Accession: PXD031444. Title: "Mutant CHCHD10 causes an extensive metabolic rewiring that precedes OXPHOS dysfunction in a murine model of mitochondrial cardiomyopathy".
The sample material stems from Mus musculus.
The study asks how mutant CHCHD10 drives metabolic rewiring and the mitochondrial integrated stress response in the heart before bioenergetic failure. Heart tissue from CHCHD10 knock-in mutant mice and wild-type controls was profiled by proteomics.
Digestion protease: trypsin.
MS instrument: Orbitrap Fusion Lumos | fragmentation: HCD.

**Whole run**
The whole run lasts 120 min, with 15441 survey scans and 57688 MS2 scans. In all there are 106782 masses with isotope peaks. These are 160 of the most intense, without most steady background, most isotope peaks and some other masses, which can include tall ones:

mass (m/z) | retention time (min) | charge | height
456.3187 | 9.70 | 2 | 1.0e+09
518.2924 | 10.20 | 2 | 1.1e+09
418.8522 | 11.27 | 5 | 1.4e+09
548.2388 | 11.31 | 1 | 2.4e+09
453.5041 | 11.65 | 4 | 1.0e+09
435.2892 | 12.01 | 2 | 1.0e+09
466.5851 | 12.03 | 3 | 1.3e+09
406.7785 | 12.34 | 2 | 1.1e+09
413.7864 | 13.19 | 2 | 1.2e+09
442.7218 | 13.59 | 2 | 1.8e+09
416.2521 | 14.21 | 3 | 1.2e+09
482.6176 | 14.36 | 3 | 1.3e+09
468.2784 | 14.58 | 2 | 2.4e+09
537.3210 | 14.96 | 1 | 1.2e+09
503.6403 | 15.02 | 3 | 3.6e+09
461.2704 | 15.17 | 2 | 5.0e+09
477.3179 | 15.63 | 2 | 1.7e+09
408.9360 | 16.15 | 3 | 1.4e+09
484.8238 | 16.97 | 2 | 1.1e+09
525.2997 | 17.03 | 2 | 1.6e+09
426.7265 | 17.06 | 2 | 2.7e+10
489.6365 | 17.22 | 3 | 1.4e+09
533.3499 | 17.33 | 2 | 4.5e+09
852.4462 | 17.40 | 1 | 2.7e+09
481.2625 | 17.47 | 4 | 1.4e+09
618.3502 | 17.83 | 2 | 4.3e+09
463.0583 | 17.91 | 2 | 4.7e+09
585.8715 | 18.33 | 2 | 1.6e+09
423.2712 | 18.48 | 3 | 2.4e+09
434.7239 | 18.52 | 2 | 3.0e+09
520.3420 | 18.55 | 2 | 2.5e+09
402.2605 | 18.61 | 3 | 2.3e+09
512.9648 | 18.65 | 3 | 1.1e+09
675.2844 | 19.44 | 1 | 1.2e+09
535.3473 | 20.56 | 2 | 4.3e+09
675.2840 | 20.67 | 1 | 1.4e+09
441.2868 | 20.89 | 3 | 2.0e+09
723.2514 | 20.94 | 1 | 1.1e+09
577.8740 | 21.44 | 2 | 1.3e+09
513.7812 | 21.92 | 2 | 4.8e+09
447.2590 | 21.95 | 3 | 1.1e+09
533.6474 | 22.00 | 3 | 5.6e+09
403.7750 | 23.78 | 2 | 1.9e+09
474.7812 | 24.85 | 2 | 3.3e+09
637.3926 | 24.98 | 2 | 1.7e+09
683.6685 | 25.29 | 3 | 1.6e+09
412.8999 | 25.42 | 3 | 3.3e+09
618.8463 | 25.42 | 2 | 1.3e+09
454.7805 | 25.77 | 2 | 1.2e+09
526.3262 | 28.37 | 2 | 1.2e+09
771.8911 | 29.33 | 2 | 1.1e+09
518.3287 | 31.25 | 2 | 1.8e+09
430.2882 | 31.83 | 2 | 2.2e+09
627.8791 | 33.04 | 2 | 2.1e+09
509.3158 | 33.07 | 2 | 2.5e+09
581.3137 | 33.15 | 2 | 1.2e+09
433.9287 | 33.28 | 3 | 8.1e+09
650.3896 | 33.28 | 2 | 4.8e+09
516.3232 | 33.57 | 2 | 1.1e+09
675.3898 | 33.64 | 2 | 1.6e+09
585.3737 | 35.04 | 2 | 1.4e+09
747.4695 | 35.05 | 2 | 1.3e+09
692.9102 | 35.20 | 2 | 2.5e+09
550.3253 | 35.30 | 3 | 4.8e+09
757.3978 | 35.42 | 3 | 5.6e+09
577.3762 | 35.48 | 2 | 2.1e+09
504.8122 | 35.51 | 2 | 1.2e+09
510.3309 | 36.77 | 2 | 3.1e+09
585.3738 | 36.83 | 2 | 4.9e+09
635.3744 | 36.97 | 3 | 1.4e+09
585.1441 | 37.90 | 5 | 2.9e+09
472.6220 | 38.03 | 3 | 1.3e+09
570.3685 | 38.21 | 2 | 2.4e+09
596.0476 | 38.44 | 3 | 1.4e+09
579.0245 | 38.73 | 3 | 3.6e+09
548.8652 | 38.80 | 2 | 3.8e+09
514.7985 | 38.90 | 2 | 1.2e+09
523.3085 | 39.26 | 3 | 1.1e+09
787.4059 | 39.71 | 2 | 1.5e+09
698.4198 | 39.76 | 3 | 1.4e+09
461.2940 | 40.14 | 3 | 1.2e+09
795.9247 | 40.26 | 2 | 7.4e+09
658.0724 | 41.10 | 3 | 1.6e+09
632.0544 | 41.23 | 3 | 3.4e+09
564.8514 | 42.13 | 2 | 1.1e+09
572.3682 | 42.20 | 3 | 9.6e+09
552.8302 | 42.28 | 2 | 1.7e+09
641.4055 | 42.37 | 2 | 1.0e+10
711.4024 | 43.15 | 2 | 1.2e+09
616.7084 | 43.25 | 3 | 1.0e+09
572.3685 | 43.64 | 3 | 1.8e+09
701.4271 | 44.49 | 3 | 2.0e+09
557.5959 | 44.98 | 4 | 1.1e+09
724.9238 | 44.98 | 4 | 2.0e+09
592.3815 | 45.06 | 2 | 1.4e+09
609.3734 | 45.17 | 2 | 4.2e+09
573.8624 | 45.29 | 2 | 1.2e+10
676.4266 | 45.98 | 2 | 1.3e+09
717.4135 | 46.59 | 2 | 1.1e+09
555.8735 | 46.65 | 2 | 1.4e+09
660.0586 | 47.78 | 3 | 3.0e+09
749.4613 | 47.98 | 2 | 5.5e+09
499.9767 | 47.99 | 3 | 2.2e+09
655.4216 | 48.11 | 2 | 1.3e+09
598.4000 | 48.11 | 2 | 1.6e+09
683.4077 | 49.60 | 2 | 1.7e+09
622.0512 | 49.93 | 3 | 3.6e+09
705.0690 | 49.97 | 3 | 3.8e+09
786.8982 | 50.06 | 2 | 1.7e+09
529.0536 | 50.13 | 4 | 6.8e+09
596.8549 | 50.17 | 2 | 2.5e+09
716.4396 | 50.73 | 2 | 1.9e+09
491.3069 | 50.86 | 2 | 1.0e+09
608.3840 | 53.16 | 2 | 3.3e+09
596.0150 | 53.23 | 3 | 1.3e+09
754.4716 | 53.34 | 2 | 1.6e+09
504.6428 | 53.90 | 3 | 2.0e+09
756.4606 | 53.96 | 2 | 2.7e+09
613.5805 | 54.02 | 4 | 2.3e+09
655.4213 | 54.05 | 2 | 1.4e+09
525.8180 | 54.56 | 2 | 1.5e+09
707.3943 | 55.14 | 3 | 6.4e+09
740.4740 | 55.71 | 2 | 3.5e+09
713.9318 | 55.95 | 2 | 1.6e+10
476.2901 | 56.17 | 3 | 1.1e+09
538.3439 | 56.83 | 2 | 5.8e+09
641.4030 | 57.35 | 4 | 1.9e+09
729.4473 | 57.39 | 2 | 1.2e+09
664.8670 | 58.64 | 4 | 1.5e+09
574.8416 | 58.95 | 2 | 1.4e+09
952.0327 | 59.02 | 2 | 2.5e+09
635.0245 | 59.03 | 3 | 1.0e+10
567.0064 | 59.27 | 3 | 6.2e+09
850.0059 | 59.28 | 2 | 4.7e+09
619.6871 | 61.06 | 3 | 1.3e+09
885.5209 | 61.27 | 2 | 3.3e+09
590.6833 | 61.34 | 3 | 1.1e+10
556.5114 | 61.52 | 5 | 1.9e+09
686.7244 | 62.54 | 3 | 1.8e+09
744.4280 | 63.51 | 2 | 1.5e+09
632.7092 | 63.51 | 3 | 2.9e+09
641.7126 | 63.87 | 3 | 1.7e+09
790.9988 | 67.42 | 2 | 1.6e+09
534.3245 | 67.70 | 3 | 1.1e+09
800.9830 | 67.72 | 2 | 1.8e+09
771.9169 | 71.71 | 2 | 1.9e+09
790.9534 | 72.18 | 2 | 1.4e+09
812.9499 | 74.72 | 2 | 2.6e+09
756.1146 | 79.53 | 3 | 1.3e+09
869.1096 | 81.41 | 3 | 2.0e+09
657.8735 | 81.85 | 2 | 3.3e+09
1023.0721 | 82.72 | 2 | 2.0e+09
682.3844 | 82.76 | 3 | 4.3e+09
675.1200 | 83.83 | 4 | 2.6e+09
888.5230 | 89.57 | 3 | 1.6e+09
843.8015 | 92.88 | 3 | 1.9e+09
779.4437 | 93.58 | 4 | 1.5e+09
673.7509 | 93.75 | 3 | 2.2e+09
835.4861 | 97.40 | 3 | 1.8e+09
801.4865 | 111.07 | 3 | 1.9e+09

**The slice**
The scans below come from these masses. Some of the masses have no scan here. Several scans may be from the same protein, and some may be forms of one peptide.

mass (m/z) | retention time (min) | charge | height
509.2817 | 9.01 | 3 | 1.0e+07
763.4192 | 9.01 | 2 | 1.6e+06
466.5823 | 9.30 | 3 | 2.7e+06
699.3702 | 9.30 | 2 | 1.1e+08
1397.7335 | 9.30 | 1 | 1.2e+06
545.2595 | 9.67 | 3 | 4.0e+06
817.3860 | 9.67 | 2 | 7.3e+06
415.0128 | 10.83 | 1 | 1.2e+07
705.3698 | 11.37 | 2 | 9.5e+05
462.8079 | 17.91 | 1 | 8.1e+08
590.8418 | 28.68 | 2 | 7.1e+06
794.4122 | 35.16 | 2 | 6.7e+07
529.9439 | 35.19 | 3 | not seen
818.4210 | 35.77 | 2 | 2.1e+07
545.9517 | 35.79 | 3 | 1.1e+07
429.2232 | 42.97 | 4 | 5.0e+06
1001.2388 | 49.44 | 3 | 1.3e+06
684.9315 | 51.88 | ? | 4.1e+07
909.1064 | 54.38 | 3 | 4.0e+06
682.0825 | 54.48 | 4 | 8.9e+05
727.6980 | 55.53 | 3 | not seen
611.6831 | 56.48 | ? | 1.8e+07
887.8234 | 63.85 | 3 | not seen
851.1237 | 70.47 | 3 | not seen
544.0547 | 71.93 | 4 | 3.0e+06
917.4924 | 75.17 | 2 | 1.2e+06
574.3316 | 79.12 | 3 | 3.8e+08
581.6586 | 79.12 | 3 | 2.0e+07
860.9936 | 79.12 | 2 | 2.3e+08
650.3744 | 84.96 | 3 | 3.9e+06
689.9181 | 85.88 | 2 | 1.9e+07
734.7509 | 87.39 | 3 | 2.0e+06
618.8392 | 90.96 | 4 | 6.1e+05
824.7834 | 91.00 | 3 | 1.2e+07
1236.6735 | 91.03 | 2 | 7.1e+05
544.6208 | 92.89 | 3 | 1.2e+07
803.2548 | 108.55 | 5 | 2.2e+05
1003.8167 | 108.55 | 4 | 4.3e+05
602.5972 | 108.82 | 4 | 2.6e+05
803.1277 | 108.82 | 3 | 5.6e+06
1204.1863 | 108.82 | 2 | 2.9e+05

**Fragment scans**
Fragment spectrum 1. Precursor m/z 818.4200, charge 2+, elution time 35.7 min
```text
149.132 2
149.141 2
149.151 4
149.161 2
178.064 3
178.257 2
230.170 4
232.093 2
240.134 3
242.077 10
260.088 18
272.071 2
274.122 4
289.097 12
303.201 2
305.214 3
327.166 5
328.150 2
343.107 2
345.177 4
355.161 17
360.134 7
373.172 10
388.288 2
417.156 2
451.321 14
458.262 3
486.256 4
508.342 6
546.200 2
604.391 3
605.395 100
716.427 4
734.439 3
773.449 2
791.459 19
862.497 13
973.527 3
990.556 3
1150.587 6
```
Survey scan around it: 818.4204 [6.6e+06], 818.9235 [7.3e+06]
Likeliest peptide: DGSLIC(cam)QAGEPGK(tmtpro)
ID confidence: almost certain
Protein: Myomesin 2 (Myom2, Q14BI5)
Identified fragments:
232.093 a3
242.077 b3-H2O
260.088 b3
274.122 internal-IC(cam)
289.097 internal-C(cam)Q
305.214 intact tag
345.177 a4
355.161 b4-H2O
360.134 internal-C(cam)QA
373.172 b4
417.156 internal-C(cam)QAG
451.321 y1
458.262 a5
486.256 b5
508.342 y2
605.395 y3
716.427 y4-H2O
734.439 y4
773.449 y5-H2O
791.459 y5
862.497 y6
973.527 y7-NH3
990.556 y7
1150.587 y8

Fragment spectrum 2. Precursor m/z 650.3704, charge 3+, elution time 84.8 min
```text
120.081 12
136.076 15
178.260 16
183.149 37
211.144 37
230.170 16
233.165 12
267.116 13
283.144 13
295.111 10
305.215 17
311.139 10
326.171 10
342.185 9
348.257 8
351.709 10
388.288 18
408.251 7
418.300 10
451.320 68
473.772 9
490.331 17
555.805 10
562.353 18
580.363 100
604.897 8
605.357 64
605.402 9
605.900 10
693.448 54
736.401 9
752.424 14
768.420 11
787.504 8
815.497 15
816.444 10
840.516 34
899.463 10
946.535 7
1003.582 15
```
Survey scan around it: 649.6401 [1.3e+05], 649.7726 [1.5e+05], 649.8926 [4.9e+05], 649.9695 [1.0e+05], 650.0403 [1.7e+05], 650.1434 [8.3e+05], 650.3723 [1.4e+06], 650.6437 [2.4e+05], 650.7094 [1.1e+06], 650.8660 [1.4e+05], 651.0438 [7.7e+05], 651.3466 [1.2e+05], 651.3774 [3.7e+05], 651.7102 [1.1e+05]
Likeliest peptide: GK(tmtpro)DPLMYFIEK(tmtpro)
ID confidence: highly likely
Protein: Myomesin 2 (Myom2, Q14BI5)
Identified fragments:
120.081 Imm-F
136.076 Imm-Y
183.149 internal-PL-CO
211.144 internal-PL
267.116 internal-MY-CO
283.144 internal-YF-CO
295.111 internal-MY
305.215 intact tag
311.139 internal-YF
326.171 internal-DPL
342.185 internal-PLM
351.709 b4 2+
408.251 b5 2+
451.320 y1
473.772 b6 2+
490.331 b2
562.353 y2-H2O
580.363 y2
605.357 b3
693.448 y3
787.504 a5
815.497 b5
840.516 y4
946.535 b6
1003.582 y5

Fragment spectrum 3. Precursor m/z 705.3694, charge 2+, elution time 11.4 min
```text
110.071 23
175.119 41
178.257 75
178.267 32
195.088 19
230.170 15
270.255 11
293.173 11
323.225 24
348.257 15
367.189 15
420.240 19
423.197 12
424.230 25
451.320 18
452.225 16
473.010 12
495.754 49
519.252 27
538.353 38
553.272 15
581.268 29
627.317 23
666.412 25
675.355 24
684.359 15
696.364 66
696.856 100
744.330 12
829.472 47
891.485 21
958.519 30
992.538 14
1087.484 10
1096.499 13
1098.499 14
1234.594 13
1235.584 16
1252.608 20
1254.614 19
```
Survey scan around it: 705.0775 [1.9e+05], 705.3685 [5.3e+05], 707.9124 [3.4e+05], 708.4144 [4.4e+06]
Likeliest peptide: SAVGHEYQSK(tmtpro)
ID confidence: almost certain
Protein: Src substrate cortactin (Cttn, Q60598)
Identified fragments:
110.071 Imm-H
423.197 internal-VGHE
424.230 a5
451.320 y1
452.225 b5
538.353 y2
553.272 a6
581.268 b6
666.412 y3
696.364 p-H2O 2+
696.856 p-NH3 2+
744.330 b7
829.472 y4
958.519 y5

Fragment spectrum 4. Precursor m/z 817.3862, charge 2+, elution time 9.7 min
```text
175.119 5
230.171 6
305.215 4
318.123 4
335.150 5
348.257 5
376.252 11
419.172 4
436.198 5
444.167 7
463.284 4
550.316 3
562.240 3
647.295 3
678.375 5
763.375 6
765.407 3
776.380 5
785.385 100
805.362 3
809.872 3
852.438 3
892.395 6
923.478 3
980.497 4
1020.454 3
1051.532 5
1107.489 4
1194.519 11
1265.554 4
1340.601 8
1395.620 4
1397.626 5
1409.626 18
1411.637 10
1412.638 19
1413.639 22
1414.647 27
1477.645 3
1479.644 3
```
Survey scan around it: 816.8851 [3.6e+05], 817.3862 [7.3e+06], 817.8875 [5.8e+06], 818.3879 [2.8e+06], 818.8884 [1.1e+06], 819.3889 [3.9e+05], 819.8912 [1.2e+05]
Likeliest peptide: (tmtpro)-ASSQSSAGAM(ox)TC(cam)R
ID confidence: almost certain
Protein: Myomesin 2 (Myom2, Q14BI5)
Identified fragments:
175.119 y1
305.215 intact tag
318.123 y2-NH3
335.150 y2
348.257 a1
376.252 b1
419.172 y3-NH3
436.198 y3
463.284 b2
550.316 b3
647.295 y6-CH4SO
678.375 b4
765.407 b5
785.385 p-CH4SO 2+
805.362 y8-CH4SO
852.438 b6
892.395 y9-CH4SO
923.478 b7
980.497 b8
1020.454 y10-CH4SO
1051.532 b9
1107.489 y11-CH4SO
1194.519 y12-CH4SO

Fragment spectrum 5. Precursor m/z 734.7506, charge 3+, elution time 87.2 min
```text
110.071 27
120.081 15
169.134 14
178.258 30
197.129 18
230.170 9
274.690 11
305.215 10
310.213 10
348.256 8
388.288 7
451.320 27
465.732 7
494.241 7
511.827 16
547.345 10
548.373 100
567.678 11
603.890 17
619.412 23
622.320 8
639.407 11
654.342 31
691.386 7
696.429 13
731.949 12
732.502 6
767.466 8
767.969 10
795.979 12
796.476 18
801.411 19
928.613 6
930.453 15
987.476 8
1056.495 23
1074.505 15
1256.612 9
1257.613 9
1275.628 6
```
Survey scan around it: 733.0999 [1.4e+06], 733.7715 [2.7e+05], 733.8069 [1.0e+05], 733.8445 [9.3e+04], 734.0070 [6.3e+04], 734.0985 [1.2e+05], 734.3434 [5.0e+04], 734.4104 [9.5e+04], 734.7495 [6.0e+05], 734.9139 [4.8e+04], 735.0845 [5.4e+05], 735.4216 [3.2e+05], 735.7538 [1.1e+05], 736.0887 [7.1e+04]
Likeliest peptide: (tmtpro)-SFDFEGSLSPVIAPK(tmtpro)
ID confidence: almost certain
Protein: Anaphase-promoting complex subunit 1 (Anapc1, P53995)
Identified fragments:
120.081 Imm-F
169.134 internal-PV-CO
197.129 internal-PV
274.690 y2 2+
305.215 intact tag
310.213 internal-PVI
451.320 y1
548.373 y2
619.412 y3
654.342 b3
801.411 b4
928.613 y6
930.453 b5
987.476 b6
1056.495 b7-H2O
1074.505 b7
1256.612 b9-H2O
1257.613 b9-H2O isotope

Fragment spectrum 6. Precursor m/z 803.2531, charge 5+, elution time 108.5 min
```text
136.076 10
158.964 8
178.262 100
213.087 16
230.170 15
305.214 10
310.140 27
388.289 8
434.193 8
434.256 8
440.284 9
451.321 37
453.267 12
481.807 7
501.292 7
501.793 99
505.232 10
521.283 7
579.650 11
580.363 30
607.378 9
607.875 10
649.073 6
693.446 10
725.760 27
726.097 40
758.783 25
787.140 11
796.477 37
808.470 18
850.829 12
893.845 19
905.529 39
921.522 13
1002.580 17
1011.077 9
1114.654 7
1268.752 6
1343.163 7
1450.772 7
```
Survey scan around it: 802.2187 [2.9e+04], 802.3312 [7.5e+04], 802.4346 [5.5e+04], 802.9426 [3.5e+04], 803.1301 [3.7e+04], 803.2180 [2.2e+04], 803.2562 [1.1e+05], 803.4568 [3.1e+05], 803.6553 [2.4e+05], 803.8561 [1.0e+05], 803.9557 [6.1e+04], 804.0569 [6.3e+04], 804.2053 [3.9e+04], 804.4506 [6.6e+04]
Likeliest peptide: (tmtpro)-ETVFK(tmtpro)WLK(tmtpro)DDVLYETETPPDLEK(tmtpro)
ID confidence: almost certain
Protein: Myomesin 2 (Myom2, Q14BI5)
Identified fragments:
136.076 Imm-Y
213.087 internal-PD
305.214 intact tag
310.140 internal-PPD
434.256 b1
451.321 y1
453.267 y5 2+
501.793 y6 2+
580.363 y2
607.378 b5 2+
607.875 b5 2+ isotope
649.073 b8 3+
693.446 y3
725.760 b10 3+
726.097 b10 3+ isotope
758.783 b11 3+
796.477 b12 3+
808.470 y4
850.829 b13 3+
893.845 b14 3+
905.529 y5
1002.580 y6

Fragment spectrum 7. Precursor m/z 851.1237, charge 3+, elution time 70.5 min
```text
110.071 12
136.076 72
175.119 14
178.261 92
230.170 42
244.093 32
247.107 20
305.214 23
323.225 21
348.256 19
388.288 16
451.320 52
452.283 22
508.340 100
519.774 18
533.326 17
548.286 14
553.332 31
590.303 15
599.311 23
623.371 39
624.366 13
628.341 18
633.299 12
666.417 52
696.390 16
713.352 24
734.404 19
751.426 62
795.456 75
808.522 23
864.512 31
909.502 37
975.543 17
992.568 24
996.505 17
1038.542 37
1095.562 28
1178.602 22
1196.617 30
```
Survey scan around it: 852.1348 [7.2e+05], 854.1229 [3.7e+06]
Likeliest peptide: (tmtpro)-FTIENEGTYTVQIQDGK(tmtpro)
ID confidence: almost certain
Protein: Myomesin 2 (Myom2, Q14BI5)
Identified fragments:
136.076 Imm-Y
244.093 internal-EN
305.214 intact tag
451.320 y1
452.283 b1
508.340 y2
553.332 b2
623.371 y3
666.417 b3
734.404 y4-NH3
751.426 y4
795.456 b4
864.512 y5
909.502 b5
975.543 y6-NH3
992.568 y6
1038.542 b6
1095.562 b7
1178.602 b8-H2O
1196.617 b8

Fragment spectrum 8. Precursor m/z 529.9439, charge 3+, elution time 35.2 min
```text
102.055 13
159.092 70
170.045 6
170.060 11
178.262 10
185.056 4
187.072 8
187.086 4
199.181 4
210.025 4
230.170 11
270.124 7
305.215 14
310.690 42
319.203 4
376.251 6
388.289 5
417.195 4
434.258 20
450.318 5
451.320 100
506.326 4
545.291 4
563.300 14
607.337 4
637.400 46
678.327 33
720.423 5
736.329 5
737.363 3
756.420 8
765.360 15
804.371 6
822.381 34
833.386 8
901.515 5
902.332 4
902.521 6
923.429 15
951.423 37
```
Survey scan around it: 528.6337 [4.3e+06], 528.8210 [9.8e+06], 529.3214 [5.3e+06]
Likeliest peptide: (tmtpro)-EEDSGEWK(tmtpro)
ID confidence: almost certain
Protein: Myomesin 2 (Myom2, Q14BI5)
Identified fragments:
102.055 Imm-E
159.092 Imm-W
187.072 internal-GE
305.215 intact tag
310.690 y2-NH3 2+
319.203 y2 2+
434.258 b1
451.320 y1
545.291 b2-H2O
563.300 b2
637.400 y2
678.327 b3
737.363 a4
765.360 b4
804.371 b5-H2O
822.381 b5
923.429 a6
951.423 b6

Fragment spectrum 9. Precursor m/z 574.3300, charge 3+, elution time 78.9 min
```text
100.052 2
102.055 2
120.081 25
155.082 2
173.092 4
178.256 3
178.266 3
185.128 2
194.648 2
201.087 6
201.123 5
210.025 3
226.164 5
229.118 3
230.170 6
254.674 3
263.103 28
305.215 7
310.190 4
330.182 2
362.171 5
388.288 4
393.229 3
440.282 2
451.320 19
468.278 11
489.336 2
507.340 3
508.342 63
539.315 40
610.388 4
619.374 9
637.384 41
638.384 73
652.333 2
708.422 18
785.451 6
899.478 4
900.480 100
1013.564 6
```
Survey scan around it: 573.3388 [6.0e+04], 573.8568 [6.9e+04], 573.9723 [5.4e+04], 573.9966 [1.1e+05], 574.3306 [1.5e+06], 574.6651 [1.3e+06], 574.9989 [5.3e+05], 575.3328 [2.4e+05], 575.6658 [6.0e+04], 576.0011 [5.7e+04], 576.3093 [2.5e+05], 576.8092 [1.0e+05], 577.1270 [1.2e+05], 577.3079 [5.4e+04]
Likeliest peptide: (tmtpro)-YAVFDLAEGK(tmtpro)
ID confidence: almost certain
Protein: Myomesin 2 (Myom2, Q14BI5)
Identified fragments:
102.055 Imm-E
120.081 Imm-F
173.092 internal-AE-CO
185.128 internal-LA
201.087 internal-AE
201.123 internal-DL-CO
226.164 y1 2+
229.118 internal-DL
254.674 y2 2+
263.103 internal-FD
305.215 intact tag
310.190 y3-H2O 2+
362.171 internal-VFD
440.282 a1
451.320 y1
468.278 b1
508.342 y2
539.315 b2
610.388 a3
619.374 y3-H2O
637.384 y3
638.384 b3
708.422 y4
785.451 b4
900.480 b5
1013.564 b6

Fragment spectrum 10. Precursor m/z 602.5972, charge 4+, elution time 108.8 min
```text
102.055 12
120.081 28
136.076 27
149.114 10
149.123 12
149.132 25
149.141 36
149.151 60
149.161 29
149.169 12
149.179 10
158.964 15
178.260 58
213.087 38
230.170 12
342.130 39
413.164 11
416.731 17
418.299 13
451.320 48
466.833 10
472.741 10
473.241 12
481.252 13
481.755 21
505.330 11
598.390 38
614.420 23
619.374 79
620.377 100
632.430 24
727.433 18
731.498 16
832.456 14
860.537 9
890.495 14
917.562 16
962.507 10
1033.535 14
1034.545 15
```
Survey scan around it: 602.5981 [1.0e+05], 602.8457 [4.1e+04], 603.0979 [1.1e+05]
Likeliest peptide: (tmtpro)-ILTVEGLTEGSLYEFK(tmtpro)
ID confidence: almost certain
Protein: Myomesin 2 (Myom2, Q14BI5)
Identified fragments:
102.055 Imm-E
120.081 Imm-F
136.076 Imm-Y
418.299 b1
451.320 y1
598.390 y2
614.420 b3-H2O
632.430 b3
727.433 y3
731.498 b4
860.537 b5
890.495 y4
917.562 b6

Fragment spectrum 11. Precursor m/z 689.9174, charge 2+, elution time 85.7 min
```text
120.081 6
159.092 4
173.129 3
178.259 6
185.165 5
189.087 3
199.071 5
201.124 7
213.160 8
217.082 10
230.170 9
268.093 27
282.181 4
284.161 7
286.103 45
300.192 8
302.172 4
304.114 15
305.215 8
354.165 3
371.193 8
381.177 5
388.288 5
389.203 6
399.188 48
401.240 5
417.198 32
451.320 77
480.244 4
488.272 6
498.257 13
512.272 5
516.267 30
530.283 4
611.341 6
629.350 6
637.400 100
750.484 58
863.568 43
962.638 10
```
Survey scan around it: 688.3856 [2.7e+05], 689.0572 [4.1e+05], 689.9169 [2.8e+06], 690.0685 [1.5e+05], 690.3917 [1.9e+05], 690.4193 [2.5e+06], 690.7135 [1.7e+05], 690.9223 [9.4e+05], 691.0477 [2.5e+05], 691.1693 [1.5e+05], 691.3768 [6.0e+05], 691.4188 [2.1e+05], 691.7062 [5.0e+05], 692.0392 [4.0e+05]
Likeliest peptide: DTSLVILWK(tmtpro)
ID confidence: almost certain
Protein: Myomesin 2 (Myom2, Q14BI5)
Identified fragments:
159.092 Imm-W
173.129 internal-SL-CO
185.165 internal-LV-CO
189.087 a2
199.071 b2-H2O
201.124 internal-SL
213.160 internal-LV
217.082 b2
282.181 internal-SLV-H2O
284.161 internal-TSL-H2O
286.103 b3-H2O
300.192 internal-SLV
302.172 internal-TSL
304.114 b3
305.215 intact tag
389.203 a4
399.188 b4-H2O
401.240 internal-TSLV
417.198 b4
451.320 y1
488.272 a5
498.257 b5-H2O
516.267 b5
611.341 b6-H2O
629.350 b6
637.400 y2
750.484 y3
863.568 y4
962.638 y5

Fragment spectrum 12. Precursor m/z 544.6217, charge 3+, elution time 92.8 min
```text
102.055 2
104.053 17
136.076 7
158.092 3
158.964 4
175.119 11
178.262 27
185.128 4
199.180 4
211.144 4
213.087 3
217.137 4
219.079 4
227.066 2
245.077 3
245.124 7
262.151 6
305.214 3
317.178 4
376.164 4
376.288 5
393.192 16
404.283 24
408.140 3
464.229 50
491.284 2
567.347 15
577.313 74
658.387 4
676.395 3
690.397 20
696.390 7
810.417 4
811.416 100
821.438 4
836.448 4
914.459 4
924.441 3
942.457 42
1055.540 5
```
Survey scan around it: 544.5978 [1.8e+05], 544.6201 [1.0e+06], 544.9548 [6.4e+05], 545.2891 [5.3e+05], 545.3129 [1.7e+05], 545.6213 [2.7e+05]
Likeliest peptide: (tmtpro)-VYEDMILAMSR
ID confidence: almost certain
Protein: Myomesin 2 (Myom2, Q14BI5)
Identified fragments:
102.055 Imm-E
104.053 Imm-M
136.076 Imm-Y
158.092 y1-NH3
175.119 y1
185.128 internal-LA
219.079 internal-MS
227.066 internal-ED-H2O
245.077 internal-ED
245.124 y2-NH3
262.151 y2
305.214 intact tag
376.164 y3-NH3
376.288 a1
393.192 y3
404.283 b1
408.140 internal-YED
464.229 y4
567.347 b2
577.313 y5
690.397 y6
696.390 b3
811.416 b4
821.438 y7
914.459 a5
924.441 b5-H2O
942.457 b5
1055.540 b6

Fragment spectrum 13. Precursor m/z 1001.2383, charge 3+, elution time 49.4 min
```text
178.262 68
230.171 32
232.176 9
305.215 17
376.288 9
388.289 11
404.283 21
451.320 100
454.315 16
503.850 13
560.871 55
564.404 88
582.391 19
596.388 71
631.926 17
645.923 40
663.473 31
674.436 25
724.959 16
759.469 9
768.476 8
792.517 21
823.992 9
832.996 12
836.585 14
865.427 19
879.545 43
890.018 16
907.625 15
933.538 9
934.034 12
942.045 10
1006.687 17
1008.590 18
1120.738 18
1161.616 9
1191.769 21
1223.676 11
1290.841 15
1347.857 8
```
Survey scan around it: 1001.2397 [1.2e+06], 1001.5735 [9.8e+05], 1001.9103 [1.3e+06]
Likeliest peptide: (tmtpro)-VK(tmtpro)AVNAVGTSENSQESEVIK(tmtpro)
ID confidence: almost certain
Protein: Myomesin 2 (Myom2, Q14BI5)
Identified fragments:
305.215 intact tag
376.288 a1
404.283 b1
451.320 y1
454.315 b3 2+
503.850 b4 2+
560.871 b5 2+
564.404 y2
596.388 b6 2+
645.923 b7 2+
663.473 y3
674.436 b8 2+
724.959 b9 2+
759.469 b10-H2O 2+
768.476 b10 2+
792.517 y4
823.992 b11-H2O 2+
832.996 b11 2+
836.585 b2
879.545 y5
890.018 b12 2+
907.625 b3
933.538 b13 2+
934.034 b13 2+ isotope
1006.687 b4
1008.590 y6
1120.738 b5
1161.616 b17-NH3 2+
1191.769 b6
1223.676 y8
1290.841 b7
1347.857 b8

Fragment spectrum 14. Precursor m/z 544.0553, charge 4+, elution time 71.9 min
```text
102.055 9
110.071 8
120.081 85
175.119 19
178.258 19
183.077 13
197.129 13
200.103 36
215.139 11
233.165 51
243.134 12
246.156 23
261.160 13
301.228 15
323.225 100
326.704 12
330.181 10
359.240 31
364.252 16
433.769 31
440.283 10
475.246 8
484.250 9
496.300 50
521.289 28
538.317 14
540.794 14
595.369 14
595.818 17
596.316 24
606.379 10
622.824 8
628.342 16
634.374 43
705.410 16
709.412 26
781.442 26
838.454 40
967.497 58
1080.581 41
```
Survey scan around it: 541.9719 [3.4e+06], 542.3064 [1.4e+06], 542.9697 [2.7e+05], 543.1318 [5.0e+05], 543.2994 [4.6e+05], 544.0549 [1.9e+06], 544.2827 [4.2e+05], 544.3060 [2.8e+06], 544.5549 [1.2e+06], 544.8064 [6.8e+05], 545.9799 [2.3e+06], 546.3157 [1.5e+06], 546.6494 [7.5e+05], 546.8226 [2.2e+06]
Likeliest peptide: (tmtpro)-FLSELAQLEENVHLAR
ID confidence: almost certain
Protein: Myomesin 2 (Myom2, Q14BI5)
Identified fragments:
102.055 Imm-E
110.071 Imm-H
120.081 Imm-F
175.119 y1
200.103 internal-AQ
215.139 internal-EL-CO
243.134 internal-EL
246.156 y2
359.240 y3
475.246 y8-H2O 2+
484.250 y8 2+
496.300 y4
540.794 y9 2+
595.369 y5
595.818 y10-H2O 2+
596.316 y10-NH3 2+
709.412 y6
781.442 b4
838.454 y7
967.497 y8
1080.581 y9

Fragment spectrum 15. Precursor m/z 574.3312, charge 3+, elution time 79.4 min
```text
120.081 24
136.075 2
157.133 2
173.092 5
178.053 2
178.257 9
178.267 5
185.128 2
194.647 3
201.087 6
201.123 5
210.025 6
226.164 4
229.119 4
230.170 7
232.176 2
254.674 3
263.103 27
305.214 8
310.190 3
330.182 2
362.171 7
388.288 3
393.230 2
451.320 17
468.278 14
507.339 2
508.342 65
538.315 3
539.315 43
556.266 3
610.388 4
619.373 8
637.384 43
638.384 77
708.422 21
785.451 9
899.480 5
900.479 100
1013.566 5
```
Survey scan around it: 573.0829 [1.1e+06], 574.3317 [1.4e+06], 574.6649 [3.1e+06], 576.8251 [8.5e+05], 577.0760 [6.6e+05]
Same precursor as scan 9. Shared peaks include that scan's b5, b6, y1, y1 2+, y2, y2 2+, y3 and y4.
Likeliest peptide: (tmtpro)-YAVFDLAEGK(tmtpro)
ID confidence: almost certain
Protein: Myomesin 2 (Myom2, Q14BI5)
Identified fragments:
120.081 Imm-F
136.075 Imm-Y
157.133 internal-LA-CO
173.092 internal-AE-CO
185.128 internal-LA
201.087 internal-AE
201.123 internal-DL-CO
226.164 y1 2+
229.119 internal-DL
254.674 y2 2+
263.103 internal-FD
305.214 intact tag
310.190 y3-H2O 2+
362.171 internal-VFD
451.320 y1
468.278 b1
508.342 y2
539.315 b2
610.388 a3
619.373 y3-H2O
637.384 y3
638.384 b3
708.422 y4
785.451 b4
900.479 b5
1013.566 b6

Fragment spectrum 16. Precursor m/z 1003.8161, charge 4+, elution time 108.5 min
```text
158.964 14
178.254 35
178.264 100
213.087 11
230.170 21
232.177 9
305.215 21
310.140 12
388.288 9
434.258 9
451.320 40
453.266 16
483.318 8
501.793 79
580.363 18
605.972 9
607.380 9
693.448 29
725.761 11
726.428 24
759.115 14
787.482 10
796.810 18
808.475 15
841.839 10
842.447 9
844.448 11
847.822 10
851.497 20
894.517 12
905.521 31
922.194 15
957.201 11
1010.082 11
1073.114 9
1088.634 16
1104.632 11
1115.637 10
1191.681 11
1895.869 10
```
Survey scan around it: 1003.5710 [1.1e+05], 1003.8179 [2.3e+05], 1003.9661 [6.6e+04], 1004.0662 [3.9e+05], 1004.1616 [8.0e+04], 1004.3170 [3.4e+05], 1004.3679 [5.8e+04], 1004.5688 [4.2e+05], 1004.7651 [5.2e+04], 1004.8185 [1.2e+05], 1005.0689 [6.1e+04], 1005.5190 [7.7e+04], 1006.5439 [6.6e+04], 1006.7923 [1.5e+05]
Same neutral mass as scan 6, at another charge and at about the same time. Recurring here: that scan's b10 3+, y1, y2, y3, y4, y5, y5 2+ and y6 2+.
Likeliest peptide: (tmtpro)-ETVFK(tmtpro)WLK(tmtpro)DDVLYETETPPDLEK(tmtpro)
ID confidence: highly likely
Protein: Myomesin 2 (Myom2, Q14BI5)
Identified fragments:
305.215 intact tag
310.140 internal-PPD
434.258 b1
451.320 y1
453.266 y5 2+
501.793 y6 2+
580.363 y2
607.380 b5 2+
693.448 y3
725.761 b10 3+
808.475 y4
905.521 y5

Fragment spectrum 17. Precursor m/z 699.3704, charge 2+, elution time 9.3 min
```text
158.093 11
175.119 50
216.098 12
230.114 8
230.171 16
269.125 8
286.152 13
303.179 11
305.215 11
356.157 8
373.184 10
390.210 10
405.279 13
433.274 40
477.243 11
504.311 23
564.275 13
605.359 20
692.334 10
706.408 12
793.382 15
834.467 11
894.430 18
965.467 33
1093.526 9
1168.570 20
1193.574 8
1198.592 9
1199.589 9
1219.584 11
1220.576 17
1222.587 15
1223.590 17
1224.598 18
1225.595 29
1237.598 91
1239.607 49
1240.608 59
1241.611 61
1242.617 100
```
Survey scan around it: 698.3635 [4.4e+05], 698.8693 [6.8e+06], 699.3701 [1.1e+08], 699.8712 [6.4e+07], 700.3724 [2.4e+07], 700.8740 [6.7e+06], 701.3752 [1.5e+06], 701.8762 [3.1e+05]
Likeliest peptide: (tmtpro)-QATTQSSSQR
ID confidence: almost certain
Protein: Myomesin 2 (Myom2, Q14BI5)
Identified fragments:
158.093 y1-NH3
175.119 y1
286.152 y2-NH3
303.179 y2
305.215 intact tag
373.184 y3-NH3
390.210 y3
405.279 a1
433.274 b1
477.243 y4
504.311 b2
564.275 y5
605.359 b3
692.334 y6
706.408 b4
793.382 y7
834.467 b5
894.430 y8
965.467 y9

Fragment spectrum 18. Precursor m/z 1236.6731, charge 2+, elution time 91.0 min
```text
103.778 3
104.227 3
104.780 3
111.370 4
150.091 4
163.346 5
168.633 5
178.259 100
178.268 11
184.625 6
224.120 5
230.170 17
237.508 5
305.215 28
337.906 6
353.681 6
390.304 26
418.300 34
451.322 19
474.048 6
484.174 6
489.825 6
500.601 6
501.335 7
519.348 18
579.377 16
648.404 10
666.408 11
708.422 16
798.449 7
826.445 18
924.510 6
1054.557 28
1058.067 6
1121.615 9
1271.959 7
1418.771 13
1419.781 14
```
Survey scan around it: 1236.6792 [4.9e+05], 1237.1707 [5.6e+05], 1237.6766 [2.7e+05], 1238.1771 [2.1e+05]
Likeliest peptide: (tmtpro)-ITFC(cam)IDPSLGLNEEQK(tmtpro)
ID confidence: almost certain
Protein: Isobutyryl-CoA dehydrogenase, mitochondrial (Acad8, Q9D7B6)
Identified fragments:
305.215 intact tag
390.304 a1
418.300 b1
451.322 y1
501.335 b2-H2O
519.348 b2
579.377 y2
648.404 b3-H2O
666.408 b3
708.422 y3
798.449 a4
826.445 b4
1054.557 b6
1121.615 y7
1418.771 y10
1419.781 y10 isotope

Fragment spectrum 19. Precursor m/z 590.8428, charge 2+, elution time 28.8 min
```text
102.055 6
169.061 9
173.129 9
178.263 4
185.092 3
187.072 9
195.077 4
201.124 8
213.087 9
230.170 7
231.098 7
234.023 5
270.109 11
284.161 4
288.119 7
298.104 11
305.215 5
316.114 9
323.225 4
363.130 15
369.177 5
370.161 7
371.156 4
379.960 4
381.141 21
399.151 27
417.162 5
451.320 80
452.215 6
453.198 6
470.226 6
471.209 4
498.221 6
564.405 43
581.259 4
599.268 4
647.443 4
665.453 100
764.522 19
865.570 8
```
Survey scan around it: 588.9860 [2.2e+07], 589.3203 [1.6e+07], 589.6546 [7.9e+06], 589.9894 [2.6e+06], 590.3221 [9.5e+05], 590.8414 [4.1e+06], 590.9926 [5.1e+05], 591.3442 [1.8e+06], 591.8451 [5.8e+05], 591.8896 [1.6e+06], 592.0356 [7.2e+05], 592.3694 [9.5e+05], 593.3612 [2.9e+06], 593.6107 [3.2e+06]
Likeliest peptide: EGETVTLK(tmtpro)
ID confidence: almost certain
Protein: Myomesin 2 (Myom2, Q14BI5)
Identified fragments:
102.055 a1
169.061 b2-H2O
173.129 internal-TV-CO
187.072 b2
201.124 internal-TV
213.087 internal-ET-H2O
231.098 internal-ET
288.119 a3
298.104 b3-H2O
305.215 intact tag
316.114 b3
399.151 b4-H2O
417.162 b4
451.320 y1
498.221 b5-H2O
564.405 y2
599.268 b6-H2O
647.443 y3-H2O
665.453 y3
764.522 y4
865.570 y5

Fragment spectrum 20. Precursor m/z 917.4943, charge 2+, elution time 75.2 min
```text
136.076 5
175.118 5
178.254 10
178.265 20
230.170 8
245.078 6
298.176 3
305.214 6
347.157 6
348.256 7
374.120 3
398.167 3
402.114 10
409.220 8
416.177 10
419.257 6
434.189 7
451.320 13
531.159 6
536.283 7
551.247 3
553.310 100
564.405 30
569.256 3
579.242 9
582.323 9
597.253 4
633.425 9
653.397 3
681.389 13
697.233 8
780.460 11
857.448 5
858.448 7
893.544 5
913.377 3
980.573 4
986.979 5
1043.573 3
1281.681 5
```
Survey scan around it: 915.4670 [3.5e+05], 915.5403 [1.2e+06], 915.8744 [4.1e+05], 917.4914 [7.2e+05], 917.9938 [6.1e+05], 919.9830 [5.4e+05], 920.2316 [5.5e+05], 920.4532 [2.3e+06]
Likeliest peptide: (tmtpro)-NYVVLSWDPPSPR
ID confidence: almost certain
Protein: Myomesin 2 (Myom2, Q14BI5)
Identified fragments:
136.076 Imm-Y
175.118 y1
305.214 intact tag
419.257 b1
536.283 y5-NH3
553.310 y5
582.323 b2
653.397 a3
681.389 b3
780.460 b4
893.544 b5
980.573 b6
1281.681 b8

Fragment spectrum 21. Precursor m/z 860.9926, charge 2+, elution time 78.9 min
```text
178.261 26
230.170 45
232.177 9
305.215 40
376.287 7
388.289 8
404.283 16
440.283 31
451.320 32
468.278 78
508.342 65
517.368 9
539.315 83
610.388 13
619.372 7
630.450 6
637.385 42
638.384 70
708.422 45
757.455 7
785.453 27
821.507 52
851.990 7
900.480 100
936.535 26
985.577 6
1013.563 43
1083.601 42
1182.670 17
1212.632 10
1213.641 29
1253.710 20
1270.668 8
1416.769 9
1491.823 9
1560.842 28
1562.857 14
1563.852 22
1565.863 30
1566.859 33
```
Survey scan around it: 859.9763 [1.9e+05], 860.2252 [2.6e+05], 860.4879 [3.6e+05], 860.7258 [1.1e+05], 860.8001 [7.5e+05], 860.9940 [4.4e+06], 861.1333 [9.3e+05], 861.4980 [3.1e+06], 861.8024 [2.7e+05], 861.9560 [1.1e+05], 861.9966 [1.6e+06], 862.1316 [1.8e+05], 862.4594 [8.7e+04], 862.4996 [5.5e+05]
The same neutral mass as scan 15, in a different charge state and at about the same time. Shared peaks include that scan's b3, b4, b5, b6, y1, y2, y3 and y4.
Likeliest peptide: (tmtpro)-YAVFDLAEGK(tmtpro)
ID confidence: almost certain
Protein: Myomesin 2 (Myom2, Q14BI5)
Identified fragments:
305.215 intact tag
440.283 a1
451.320 y1
468.278 b1
508.342 y2
539.315 b2
610.388 a3
619.372 y3-H2O
637.385 y3
638.384 b3
708.422 y4
757.455 a4
785.453 b4
821.507 y5
851.990 p-H2O 2+
900.480 b5
936.535 y6
1013.563 b6
1083.601 y7
1182.670 y8
1213.641 b8
1253.710 y9
1270.668 b9

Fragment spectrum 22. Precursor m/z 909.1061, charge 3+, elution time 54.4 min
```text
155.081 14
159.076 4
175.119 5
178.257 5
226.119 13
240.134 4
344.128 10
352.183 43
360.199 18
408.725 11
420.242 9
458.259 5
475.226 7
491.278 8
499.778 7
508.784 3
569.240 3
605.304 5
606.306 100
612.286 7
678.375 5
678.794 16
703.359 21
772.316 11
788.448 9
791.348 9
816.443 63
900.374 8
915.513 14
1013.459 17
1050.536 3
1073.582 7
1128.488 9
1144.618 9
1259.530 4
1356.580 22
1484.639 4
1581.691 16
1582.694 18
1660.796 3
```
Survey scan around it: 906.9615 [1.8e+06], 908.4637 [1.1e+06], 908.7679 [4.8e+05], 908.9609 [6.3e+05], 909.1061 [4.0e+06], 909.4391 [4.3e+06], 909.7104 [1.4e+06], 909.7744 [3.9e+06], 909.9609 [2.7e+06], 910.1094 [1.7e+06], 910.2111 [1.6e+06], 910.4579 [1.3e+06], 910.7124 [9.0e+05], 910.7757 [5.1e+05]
Likeliest peptide: (tmtpro)-DADPLVTGAPGAPMDLQC(cam)HDANR
ID confidence: almost certain
Protein: Myomesin 2 (Myom2, Q14BI5)
Identified fragments:
155.081 internal-PG
159.076 internal-TG
175.119 y1
226.119 internal-GAP
344.128 internal-PMD
360.199 y3
420.242 b1
475.226 y4
491.278 b2
569.240 internal-PGAPMD
606.306 b3
612.286 y5
678.794 y11 2+
703.359 b4
772.316 y6
788.448 a5
791.348 y14 2+
816.443 b5
900.374 y7
915.513 b6
1013.459 y8
1073.582 b8
1128.488 y9
1144.618 b9
1259.530 y10
1356.580 y11
1484.639 y13
1581.691 y14
1582.694 y14 isotope

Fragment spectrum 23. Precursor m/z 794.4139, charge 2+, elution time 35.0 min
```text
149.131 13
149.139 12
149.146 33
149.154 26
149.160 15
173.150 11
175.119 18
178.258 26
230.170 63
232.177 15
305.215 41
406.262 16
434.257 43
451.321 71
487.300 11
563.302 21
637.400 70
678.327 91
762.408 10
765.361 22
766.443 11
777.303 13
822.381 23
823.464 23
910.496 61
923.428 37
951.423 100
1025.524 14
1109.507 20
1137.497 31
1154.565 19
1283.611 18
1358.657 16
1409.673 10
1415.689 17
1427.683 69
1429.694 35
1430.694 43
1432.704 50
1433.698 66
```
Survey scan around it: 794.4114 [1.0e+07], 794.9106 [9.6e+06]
The same neutral mass as scan 8, in a different charge state and at about the same time. Recurring here: that scan's b1, b2, b3, b4, b5, b6, y1 and y2.
Likeliest peptide: (tmtpro)-EEDSGEWK(tmtpro)
ID confidence: almost certain
Protein: Myomesin 2 (Myom2, Q14BI5)
Identified fragments:
305.215 intact tag
406.262 a1
434.257 b1
451.321 y1
563.302 b2
637.400 y2
678.327 b3
765.361 b4
766.443 y3
822.381 b5
823.464 y4
910.496 y5
923.428 a6
951.423 b6
1025.524 y6
1109.507 a7
1137.497 b7
1154.565 y7

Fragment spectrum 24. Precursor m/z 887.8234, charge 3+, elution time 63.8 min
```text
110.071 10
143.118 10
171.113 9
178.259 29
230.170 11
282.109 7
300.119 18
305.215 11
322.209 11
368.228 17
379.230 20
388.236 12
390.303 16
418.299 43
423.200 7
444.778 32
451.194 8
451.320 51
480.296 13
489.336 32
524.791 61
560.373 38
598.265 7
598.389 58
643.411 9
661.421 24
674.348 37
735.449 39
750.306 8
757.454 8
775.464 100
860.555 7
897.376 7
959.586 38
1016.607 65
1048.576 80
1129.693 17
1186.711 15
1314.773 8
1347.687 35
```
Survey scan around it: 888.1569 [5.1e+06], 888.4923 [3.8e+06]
Likeliest peptide: (tmtpro)-IAATNLAGIGQPSDPSEHFK(tmtpro)
ID confidence: almost certain
Protein: Myomesin 2 (Myom2, Q14BI5)
Identified fragments:
110.071 Imm-H
143.118 internal-GI-CO
171.113 internal-GI
282.109 internal-PSD-H2O
300.119 internal-PSD
305.215 intact tag
368.228 y3 2+
390.303 a1
418.299 b1
451.194 internal-PSEH
451.320 y1
489.336 b2
524.791 y6 2+
560.373 b3
598.265 internal-PSEHF
598.389 y2
643.411 b4-H2O
661.421 b4
674.348 y9 2+
735.449 y3
757.454 b5-H2O
775.464 b5
959.586 b7
1016.607 b8
1048.576 y6
1129.693 b9
1186.711 b10
1314.773 b11
1347.687 y9

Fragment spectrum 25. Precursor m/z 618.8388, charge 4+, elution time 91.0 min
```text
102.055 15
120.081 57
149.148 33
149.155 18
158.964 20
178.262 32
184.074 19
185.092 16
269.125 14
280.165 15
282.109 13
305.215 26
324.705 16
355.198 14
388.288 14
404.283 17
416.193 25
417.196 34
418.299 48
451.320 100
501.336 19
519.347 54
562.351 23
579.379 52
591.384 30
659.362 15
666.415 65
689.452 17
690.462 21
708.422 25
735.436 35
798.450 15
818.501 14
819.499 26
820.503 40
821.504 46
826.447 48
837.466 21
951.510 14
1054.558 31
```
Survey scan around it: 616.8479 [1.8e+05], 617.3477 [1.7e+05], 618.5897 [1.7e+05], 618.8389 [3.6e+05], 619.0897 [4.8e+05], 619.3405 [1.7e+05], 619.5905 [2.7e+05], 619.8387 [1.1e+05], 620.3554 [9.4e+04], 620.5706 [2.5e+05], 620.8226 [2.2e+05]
Same neutral mass as scan 18, in a different charge state and at about the same time. Recurring here: scan 18's b1, b2, b3, b4, b6, y1, y2 and y3.
Likeliest peptide: (tmtpro)-ITFC(cam)IDPSLGLNEEQK(tmtpro)
ID confidence: almost certain
Protein: Isobutyryl-CoA dehydrogenase, mitochondrial (Acad8, Q9D7B6)
Identified fragments:
102.055 Imm-E
120.081 Imm-F
185.092 internal-PS
305.215 intact tag
355.198 internal-PSLG
418.299 b1
451.320 y1
501.336 b2-H2O
519.347 b2
562.351 y2-NH3
579.379 y2
666.415 b3
708.422 y3
798.450 a4
826.447 b4
837.466 y4
951.510 y5
1054.558 b6

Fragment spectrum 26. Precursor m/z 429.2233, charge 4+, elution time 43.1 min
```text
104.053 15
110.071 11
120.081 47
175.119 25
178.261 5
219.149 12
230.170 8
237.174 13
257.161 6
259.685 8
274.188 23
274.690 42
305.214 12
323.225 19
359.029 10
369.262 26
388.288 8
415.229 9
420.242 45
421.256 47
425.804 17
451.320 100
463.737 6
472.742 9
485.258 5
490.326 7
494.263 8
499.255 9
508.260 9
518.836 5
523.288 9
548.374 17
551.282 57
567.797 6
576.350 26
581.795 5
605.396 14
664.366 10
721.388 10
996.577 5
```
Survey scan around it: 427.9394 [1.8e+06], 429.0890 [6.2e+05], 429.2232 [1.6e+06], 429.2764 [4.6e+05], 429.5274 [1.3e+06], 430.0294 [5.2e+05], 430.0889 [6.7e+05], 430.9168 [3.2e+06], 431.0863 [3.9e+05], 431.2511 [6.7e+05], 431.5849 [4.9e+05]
Likeliest peptide: (tmtpro)-GGVSDHSAFMFVR
ID confidence: almost certain
Protein: Myomesin 2 (Myom2, Q14BI5)
Identified fragments:
104.053 Imm-M
110.071 Imm-H
120.081 Imm-F
175.119 y1
257.161 y2-NH3
274.188 y2
305.214 intact tag
421.256 y3
463.737 b7-H2O 2+
472.742 b7 2+
499.255 b8-H2O 2+
508.260 b8 2+
581.795 b9 2+

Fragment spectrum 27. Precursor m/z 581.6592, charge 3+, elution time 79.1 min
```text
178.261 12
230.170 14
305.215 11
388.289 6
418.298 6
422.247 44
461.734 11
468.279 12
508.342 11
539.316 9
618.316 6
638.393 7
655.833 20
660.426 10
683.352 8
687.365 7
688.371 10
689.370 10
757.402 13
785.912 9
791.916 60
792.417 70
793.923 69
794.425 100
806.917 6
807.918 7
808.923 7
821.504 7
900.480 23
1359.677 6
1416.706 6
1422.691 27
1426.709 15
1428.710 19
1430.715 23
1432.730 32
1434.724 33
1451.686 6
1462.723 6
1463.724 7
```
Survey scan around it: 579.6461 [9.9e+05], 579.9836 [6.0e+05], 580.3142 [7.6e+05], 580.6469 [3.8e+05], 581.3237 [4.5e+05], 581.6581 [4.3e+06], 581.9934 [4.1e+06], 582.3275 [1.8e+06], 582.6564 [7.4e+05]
Likeliest peptide: (tmtpro)-YAVFDLAEGK(tmtpro) + a sodium ion in place of a proton (+21.982 Da) (site open)
ID confidence: about even
Protein: Myomesin 2 (Myom2, Q14BI5), if the peptide is right
Identified fragments:
305.215 intact tag
422.247 y5 2+
468.279 b1
508.342 y2
539.316 b2
900.480 b5

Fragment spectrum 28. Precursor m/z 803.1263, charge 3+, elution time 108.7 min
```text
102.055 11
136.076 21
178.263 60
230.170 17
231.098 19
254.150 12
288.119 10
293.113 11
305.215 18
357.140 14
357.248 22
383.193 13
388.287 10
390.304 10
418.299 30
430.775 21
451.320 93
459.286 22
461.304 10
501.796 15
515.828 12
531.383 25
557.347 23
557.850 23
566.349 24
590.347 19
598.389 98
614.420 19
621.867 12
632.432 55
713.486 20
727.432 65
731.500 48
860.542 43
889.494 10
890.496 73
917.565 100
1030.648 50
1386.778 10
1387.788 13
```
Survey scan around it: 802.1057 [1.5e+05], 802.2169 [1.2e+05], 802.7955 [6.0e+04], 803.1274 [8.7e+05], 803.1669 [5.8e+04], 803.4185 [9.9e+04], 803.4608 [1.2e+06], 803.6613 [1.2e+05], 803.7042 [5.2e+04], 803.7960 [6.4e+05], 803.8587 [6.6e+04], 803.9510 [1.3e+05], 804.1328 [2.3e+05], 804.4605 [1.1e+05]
Same neutral mass as scan 10, in a different charge state and at about the same time. Recurring here: scan 10's b3, b4, b5, b6, y1, y2, y3 and y4.
Likeliest peptide: (tmtpro)-ILTVEGLTEGSLYEFK(tmtpro)
ID confidence: almost certain
Protein: Myomesin 2 (Myom2, Q14BI5)
Identified fragments:
102.055 Imm-E
136.076 Imm-Y
231.098 internal-TE
288.119 internal-TEG
293.113 internal-YE
305.215 intact tag
390.304 a1
418.299 b1
451.320 y1
531.383 b2
598.389 y2
614.420 b3-H2O
632.432 b3
713.486 b4-H2O
727.432 y3
731.500 b4
860.542 b5
890.496 y4
917.565 b6
1030.648 b7
1386.778 b11-H2O
1387.788 b11-H2O isotope

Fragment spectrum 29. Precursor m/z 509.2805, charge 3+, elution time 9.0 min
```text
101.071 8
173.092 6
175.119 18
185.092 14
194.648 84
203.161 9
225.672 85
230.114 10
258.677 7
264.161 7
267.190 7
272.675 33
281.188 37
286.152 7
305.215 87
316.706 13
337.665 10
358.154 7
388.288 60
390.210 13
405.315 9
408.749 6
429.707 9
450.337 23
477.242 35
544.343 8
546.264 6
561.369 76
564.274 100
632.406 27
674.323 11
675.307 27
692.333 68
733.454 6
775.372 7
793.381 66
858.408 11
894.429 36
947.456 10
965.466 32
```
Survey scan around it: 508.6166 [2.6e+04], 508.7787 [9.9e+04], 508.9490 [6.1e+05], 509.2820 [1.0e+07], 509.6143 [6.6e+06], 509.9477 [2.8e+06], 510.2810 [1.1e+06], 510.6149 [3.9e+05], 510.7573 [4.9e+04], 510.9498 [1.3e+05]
Against scan 17, this peptide measures about 128.09 Da heavier. Recurring here: that scan's y1, y3, y4, y5, y6, y7, y8 and y9. Moved by the same mass: that scan's b1 to 561.369 (b2 here), b2 to 632.406 (b3 here), b3 to 733.454 (b4 here).
Likeliest peptide: K(tmtpro)QATTQSSSQR
ID confidence: highly likely
Next best: (tmtpro)-KQATTQSSSQR (less likely)
Protein: Myomesin 2 (Myom2, Q14BI5)
Identified fragments under the best match:
101.071 Imm-Q
173.092 internal-AT
175.119 y1
230.114 internal-TQ
272.675 b2-NH3 2+
281.188 b2 2+
286.152 y2-NH3
305.215 intact tag
316.706 b3 2+
337.665 y6-H2O 2+
390.210 y3
405.315 a1
408.749 b5-H2O 2+
477.242 y4
544.343 b2-NH3
546.264 y5-H2O
561.369 b2
564.274 y5
632.406 b3
674.323 y6-H2O
675.307 y6-NH3
692.333 y6
733.454 b4
775.372 y7-H2O
793.381 y7
894.429 y8
947.456 y9-H2O
965.466 y9

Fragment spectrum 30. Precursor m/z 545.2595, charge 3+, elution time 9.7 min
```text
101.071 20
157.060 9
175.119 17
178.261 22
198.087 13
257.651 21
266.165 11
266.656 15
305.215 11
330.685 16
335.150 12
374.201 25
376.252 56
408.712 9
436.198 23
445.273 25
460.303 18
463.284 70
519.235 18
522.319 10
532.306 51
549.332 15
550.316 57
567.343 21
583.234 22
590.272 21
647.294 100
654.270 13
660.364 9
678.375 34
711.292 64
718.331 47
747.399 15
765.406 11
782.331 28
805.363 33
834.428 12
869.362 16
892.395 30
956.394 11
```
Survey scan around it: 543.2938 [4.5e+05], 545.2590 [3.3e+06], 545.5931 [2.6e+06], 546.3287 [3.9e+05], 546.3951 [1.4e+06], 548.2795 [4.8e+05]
The same neutral mass as scan 4, in a different charge state and at about the same time. Shared peaks include scan 4's b1, b2, b3, b4, b5, y1, y2 and y3.
Likeliest peptide: (tmtpro)-ASSQSSAGAM(ox)TC(cam)R
ID confidence: almost certain
Protein: Myomesin 2 (Myom2, Q14BI5)
Identified fragments:
101.071 Imm-Q
175.119 y1
305.215 intact tag
335.150 y2
376.252 b1
436.198 y3
445.273 b2-H2O
463.284 b2
519.235 y4-CH4SO
522.319 a3
532.306 b3-H2O
550.316 b3
583.234 y4
590.272 y5-CH4SO
647.294 y6-CH4SO
654.270 y5
660.364 b4-H2O
678.375 b4
711.292 y6
718.331 y7-CH4SO
747.399 b5-H2O
765.406 b5
782.331 y7
805.363 y8-CH4SO
834.428 b6-H2O
869.362 y8
892.395 y9-CH4SO
956.394 y9

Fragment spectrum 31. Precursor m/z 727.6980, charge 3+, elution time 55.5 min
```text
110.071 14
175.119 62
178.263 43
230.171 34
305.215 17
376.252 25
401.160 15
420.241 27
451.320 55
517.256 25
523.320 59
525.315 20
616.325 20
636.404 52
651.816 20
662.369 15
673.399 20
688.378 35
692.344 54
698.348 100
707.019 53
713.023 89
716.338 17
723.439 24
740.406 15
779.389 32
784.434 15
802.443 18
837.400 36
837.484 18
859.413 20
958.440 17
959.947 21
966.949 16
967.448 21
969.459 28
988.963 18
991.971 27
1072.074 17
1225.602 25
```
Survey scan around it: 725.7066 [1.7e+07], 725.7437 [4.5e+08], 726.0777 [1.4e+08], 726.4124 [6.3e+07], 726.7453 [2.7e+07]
Likeliest peptide: (tmtpro)-AFISGGGESDIYVVM(ox)C(cam)R
ID confidence: highly likely
Protein: Isobutyryl-CoA dehydrogenase, mitochondrial (Acad8, Q9D7B6)
Identified fragments:
175.119 y1
305.215 intact tag
376.252 b1
517.256 y4-CH4SO
523.320 b2
616.325 y5-CH4SO
636.404 b3
723.439 b4
779.389 y6-CH4SO
837.484 b6
1225.602 b10

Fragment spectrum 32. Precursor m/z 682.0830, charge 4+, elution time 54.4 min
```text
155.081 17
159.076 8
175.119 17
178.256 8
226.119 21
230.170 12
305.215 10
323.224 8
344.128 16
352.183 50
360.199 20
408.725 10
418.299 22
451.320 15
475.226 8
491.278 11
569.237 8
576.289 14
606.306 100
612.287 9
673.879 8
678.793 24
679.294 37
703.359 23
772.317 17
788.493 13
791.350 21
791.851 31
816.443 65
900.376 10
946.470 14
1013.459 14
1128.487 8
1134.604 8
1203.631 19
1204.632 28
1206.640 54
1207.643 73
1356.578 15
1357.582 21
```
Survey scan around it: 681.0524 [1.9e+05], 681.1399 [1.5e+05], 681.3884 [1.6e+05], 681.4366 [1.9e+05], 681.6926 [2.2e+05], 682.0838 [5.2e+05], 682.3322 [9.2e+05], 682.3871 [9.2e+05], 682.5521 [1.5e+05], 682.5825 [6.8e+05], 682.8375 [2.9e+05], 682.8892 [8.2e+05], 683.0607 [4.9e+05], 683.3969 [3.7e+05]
The same neutral mass as scan 22, in a different charge state and at about the same time. Shared peaks include that scan's y5, y6, y7, y8, y9, y11, y11 2+ and y14 2+.
Likeliest peptide: (tmtpro)-DADPLVTGAPGAPMDLQC(cam)HDANR
ID confidence: almost certain
Protein: Myomesin 2 (Myom2, Q14BI5)
Identified fragments:
155.081 internal-PG
159.076 internal-TG
175.119 y1
226.119 internal-GAP
305.215 intact tag
344.128 internal-PMD
360.199 y3
475.226 y4
491.278 b2
569.237 internal-PGAPMD
606.306 b3
612.287 y5
678.793 y11 2+
679.294 y11 2+ isotope
703.359 b4
772.317 y6
791.350 y14 2+
791.851 y14 2+ isotope
816.443 b5
900.376 y7
1013.459 y8
1128.487 y9
1356.578 y11
1357.582 y11 isotope

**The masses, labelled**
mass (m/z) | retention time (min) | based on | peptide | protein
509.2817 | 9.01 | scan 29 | K(tmtpro)QATTQSSSQR (site uncertain) | Myom2
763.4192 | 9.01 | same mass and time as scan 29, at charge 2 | K(tmtpro)QATTQSSSQR (site uncertain) | Myom2
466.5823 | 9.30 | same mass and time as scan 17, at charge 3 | (tmtpro)-QATTQSSSQR | Myom2
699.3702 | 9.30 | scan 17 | (tmtpro)-QATTQSSSQR | Myom2
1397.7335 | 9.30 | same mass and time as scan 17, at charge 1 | (tmtpro)-QATTQSSSQR | Myom2
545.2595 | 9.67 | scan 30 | (tmtpro)-ASSQSSAGAM(ox)TC(cam)R | Myom2
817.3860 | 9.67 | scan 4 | (tmtpro)-ASSQSSAGAM(ox)TC(cam)R | Myom2
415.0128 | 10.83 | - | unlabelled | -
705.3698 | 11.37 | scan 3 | SAVGHEYQSK(tmtpro) | Cttn
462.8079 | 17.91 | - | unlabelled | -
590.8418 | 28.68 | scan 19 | EGETVTLK(tmtpro) | Myom2
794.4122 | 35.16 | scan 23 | (tmtpro)-EEDSGEWK(tmtpro) | Myom2
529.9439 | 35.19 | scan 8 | (tmtpro)-EEDSGEWK(tmtpro) | Myom2
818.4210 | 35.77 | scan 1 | DGSLIC(cam)QAGEPGK(tmtpro) | Myom2
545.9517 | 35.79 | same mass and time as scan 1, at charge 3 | DGSLIC(cam)QAGEPGK(tmtpro) | Myom2
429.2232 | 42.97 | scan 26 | (tmtpro)-GGVSDHSAFMFVR | Myom2
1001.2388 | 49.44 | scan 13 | (tmtpro)-VK(tmtpro)AVNAVGTSENSQESEVIK(tmtpro) | Myom2
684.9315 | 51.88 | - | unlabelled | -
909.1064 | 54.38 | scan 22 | (tmtpro)-DADPLVTGAPGAPMDLQC(cam)HDANR | Myom2
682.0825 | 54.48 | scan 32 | (tmtpro)-DADPLVTGAPGAPMDLQC(cam)HDANR | Myom2
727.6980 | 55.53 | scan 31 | (tmtpro)-AFISGGGESDIYVVM(ox)C(cam)R | Acad8
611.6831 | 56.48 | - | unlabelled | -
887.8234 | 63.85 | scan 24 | (tmtpro)-IAATNLAGIGQPSDPSEHFK(tmtpro) | Myom2
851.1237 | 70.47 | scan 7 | (tmtpro)-FTIENEGTYTVQIQDGK(tmtpro) | Myom2
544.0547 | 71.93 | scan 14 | (tmtpro)-FLSELAQLEENVHLAR | Myom2
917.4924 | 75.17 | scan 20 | (tmtpro)-NYVVLSWDPPSPR | Myom2
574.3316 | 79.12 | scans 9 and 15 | (tmtpro)-YAVFDLAEGK(tmtpro) | Myom2
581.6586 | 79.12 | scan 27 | (tmtpro)-YAVFDLAEGK(tmtpro) and a sodium ion in place of a proton (+21.982 Da), position not fixed by the fragments (only a guess) | Myom2, if the peptide is right
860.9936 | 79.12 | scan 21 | (tmtpro)-YAVFDLAEGK(tmtpro) | Myom2
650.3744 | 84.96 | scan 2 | GK(tmtpro)DPLMYFIEK(tmtpro) | Myom2
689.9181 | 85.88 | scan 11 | DTSLVILWK(tmtpro) | Myom2
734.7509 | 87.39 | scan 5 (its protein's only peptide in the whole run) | (tmtpro)-SFDFEGSLSPVIAPK(tmtpro) | Anapc1 (rests on one peptide)
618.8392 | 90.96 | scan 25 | (tmtpro)-ITFC(cam)IDPSLGLNEEQK(tmtpro) | Acad8
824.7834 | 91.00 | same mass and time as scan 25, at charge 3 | (tmtpro)-ITFC(cam)IDPSLGLNEEQK(tmtpro) | Acad8
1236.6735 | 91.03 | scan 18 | (tmtpro)-ITFC(cam)IDPSLGLNEEQK(tmtpro) | Acad8
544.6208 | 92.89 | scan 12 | (tmtpro)-VYEDMILAMSR | Myom2
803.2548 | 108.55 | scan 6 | (tmtpro)-ETVFK(tmtpro)WLK(tmtpro)DDVLYETETPPDLEK(tmtpro) | Myom2
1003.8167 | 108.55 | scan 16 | (tmtpro)-ETVFK(tmtpro)WLK(tmtpro)DDVLYETETPPDLEK(tmtpro) | Myom2
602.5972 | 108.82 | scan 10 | (tmtpro)-ILTVEGLTEGSLYEFK(tmtpro) | Myom2
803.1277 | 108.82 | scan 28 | (tmtpro)-ILTVEGLTEGSLYEFK(tmtpro) | Myom2
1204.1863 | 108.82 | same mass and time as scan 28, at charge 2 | (tmtpro)-ILTVEGLTEGSLYEFK(tmtpro) | Myom2

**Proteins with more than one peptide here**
- Scans 1, 2, 4, 6, 7, 8, 9, 10, 11, 12, 13, 14, 15, 16, 17, 19, 20, 21, 22, 23, 24, 26, 28, 29, 30 and 32: 19 peptides of Myomesin 2 (Myom2, Q14BI5). These scans cover residues 36-46, 57-69, 104-119, 190-202, 291-298, 361-396, 525-548, 570-579, 684-703, 769-804, 826-834, 853-860, 1080-1096, 1158-1180 and 1219-1229 of its 1463 residues. Scan 27 may belong here too.
- Scans 18, 25 and 31: 2 peptides of Isobutyryl-CoA dehydrogenase, mitochondrial (Acad8, Q9D7B6). These scans cover residues 29-44 and 188-204 of its 413 residues.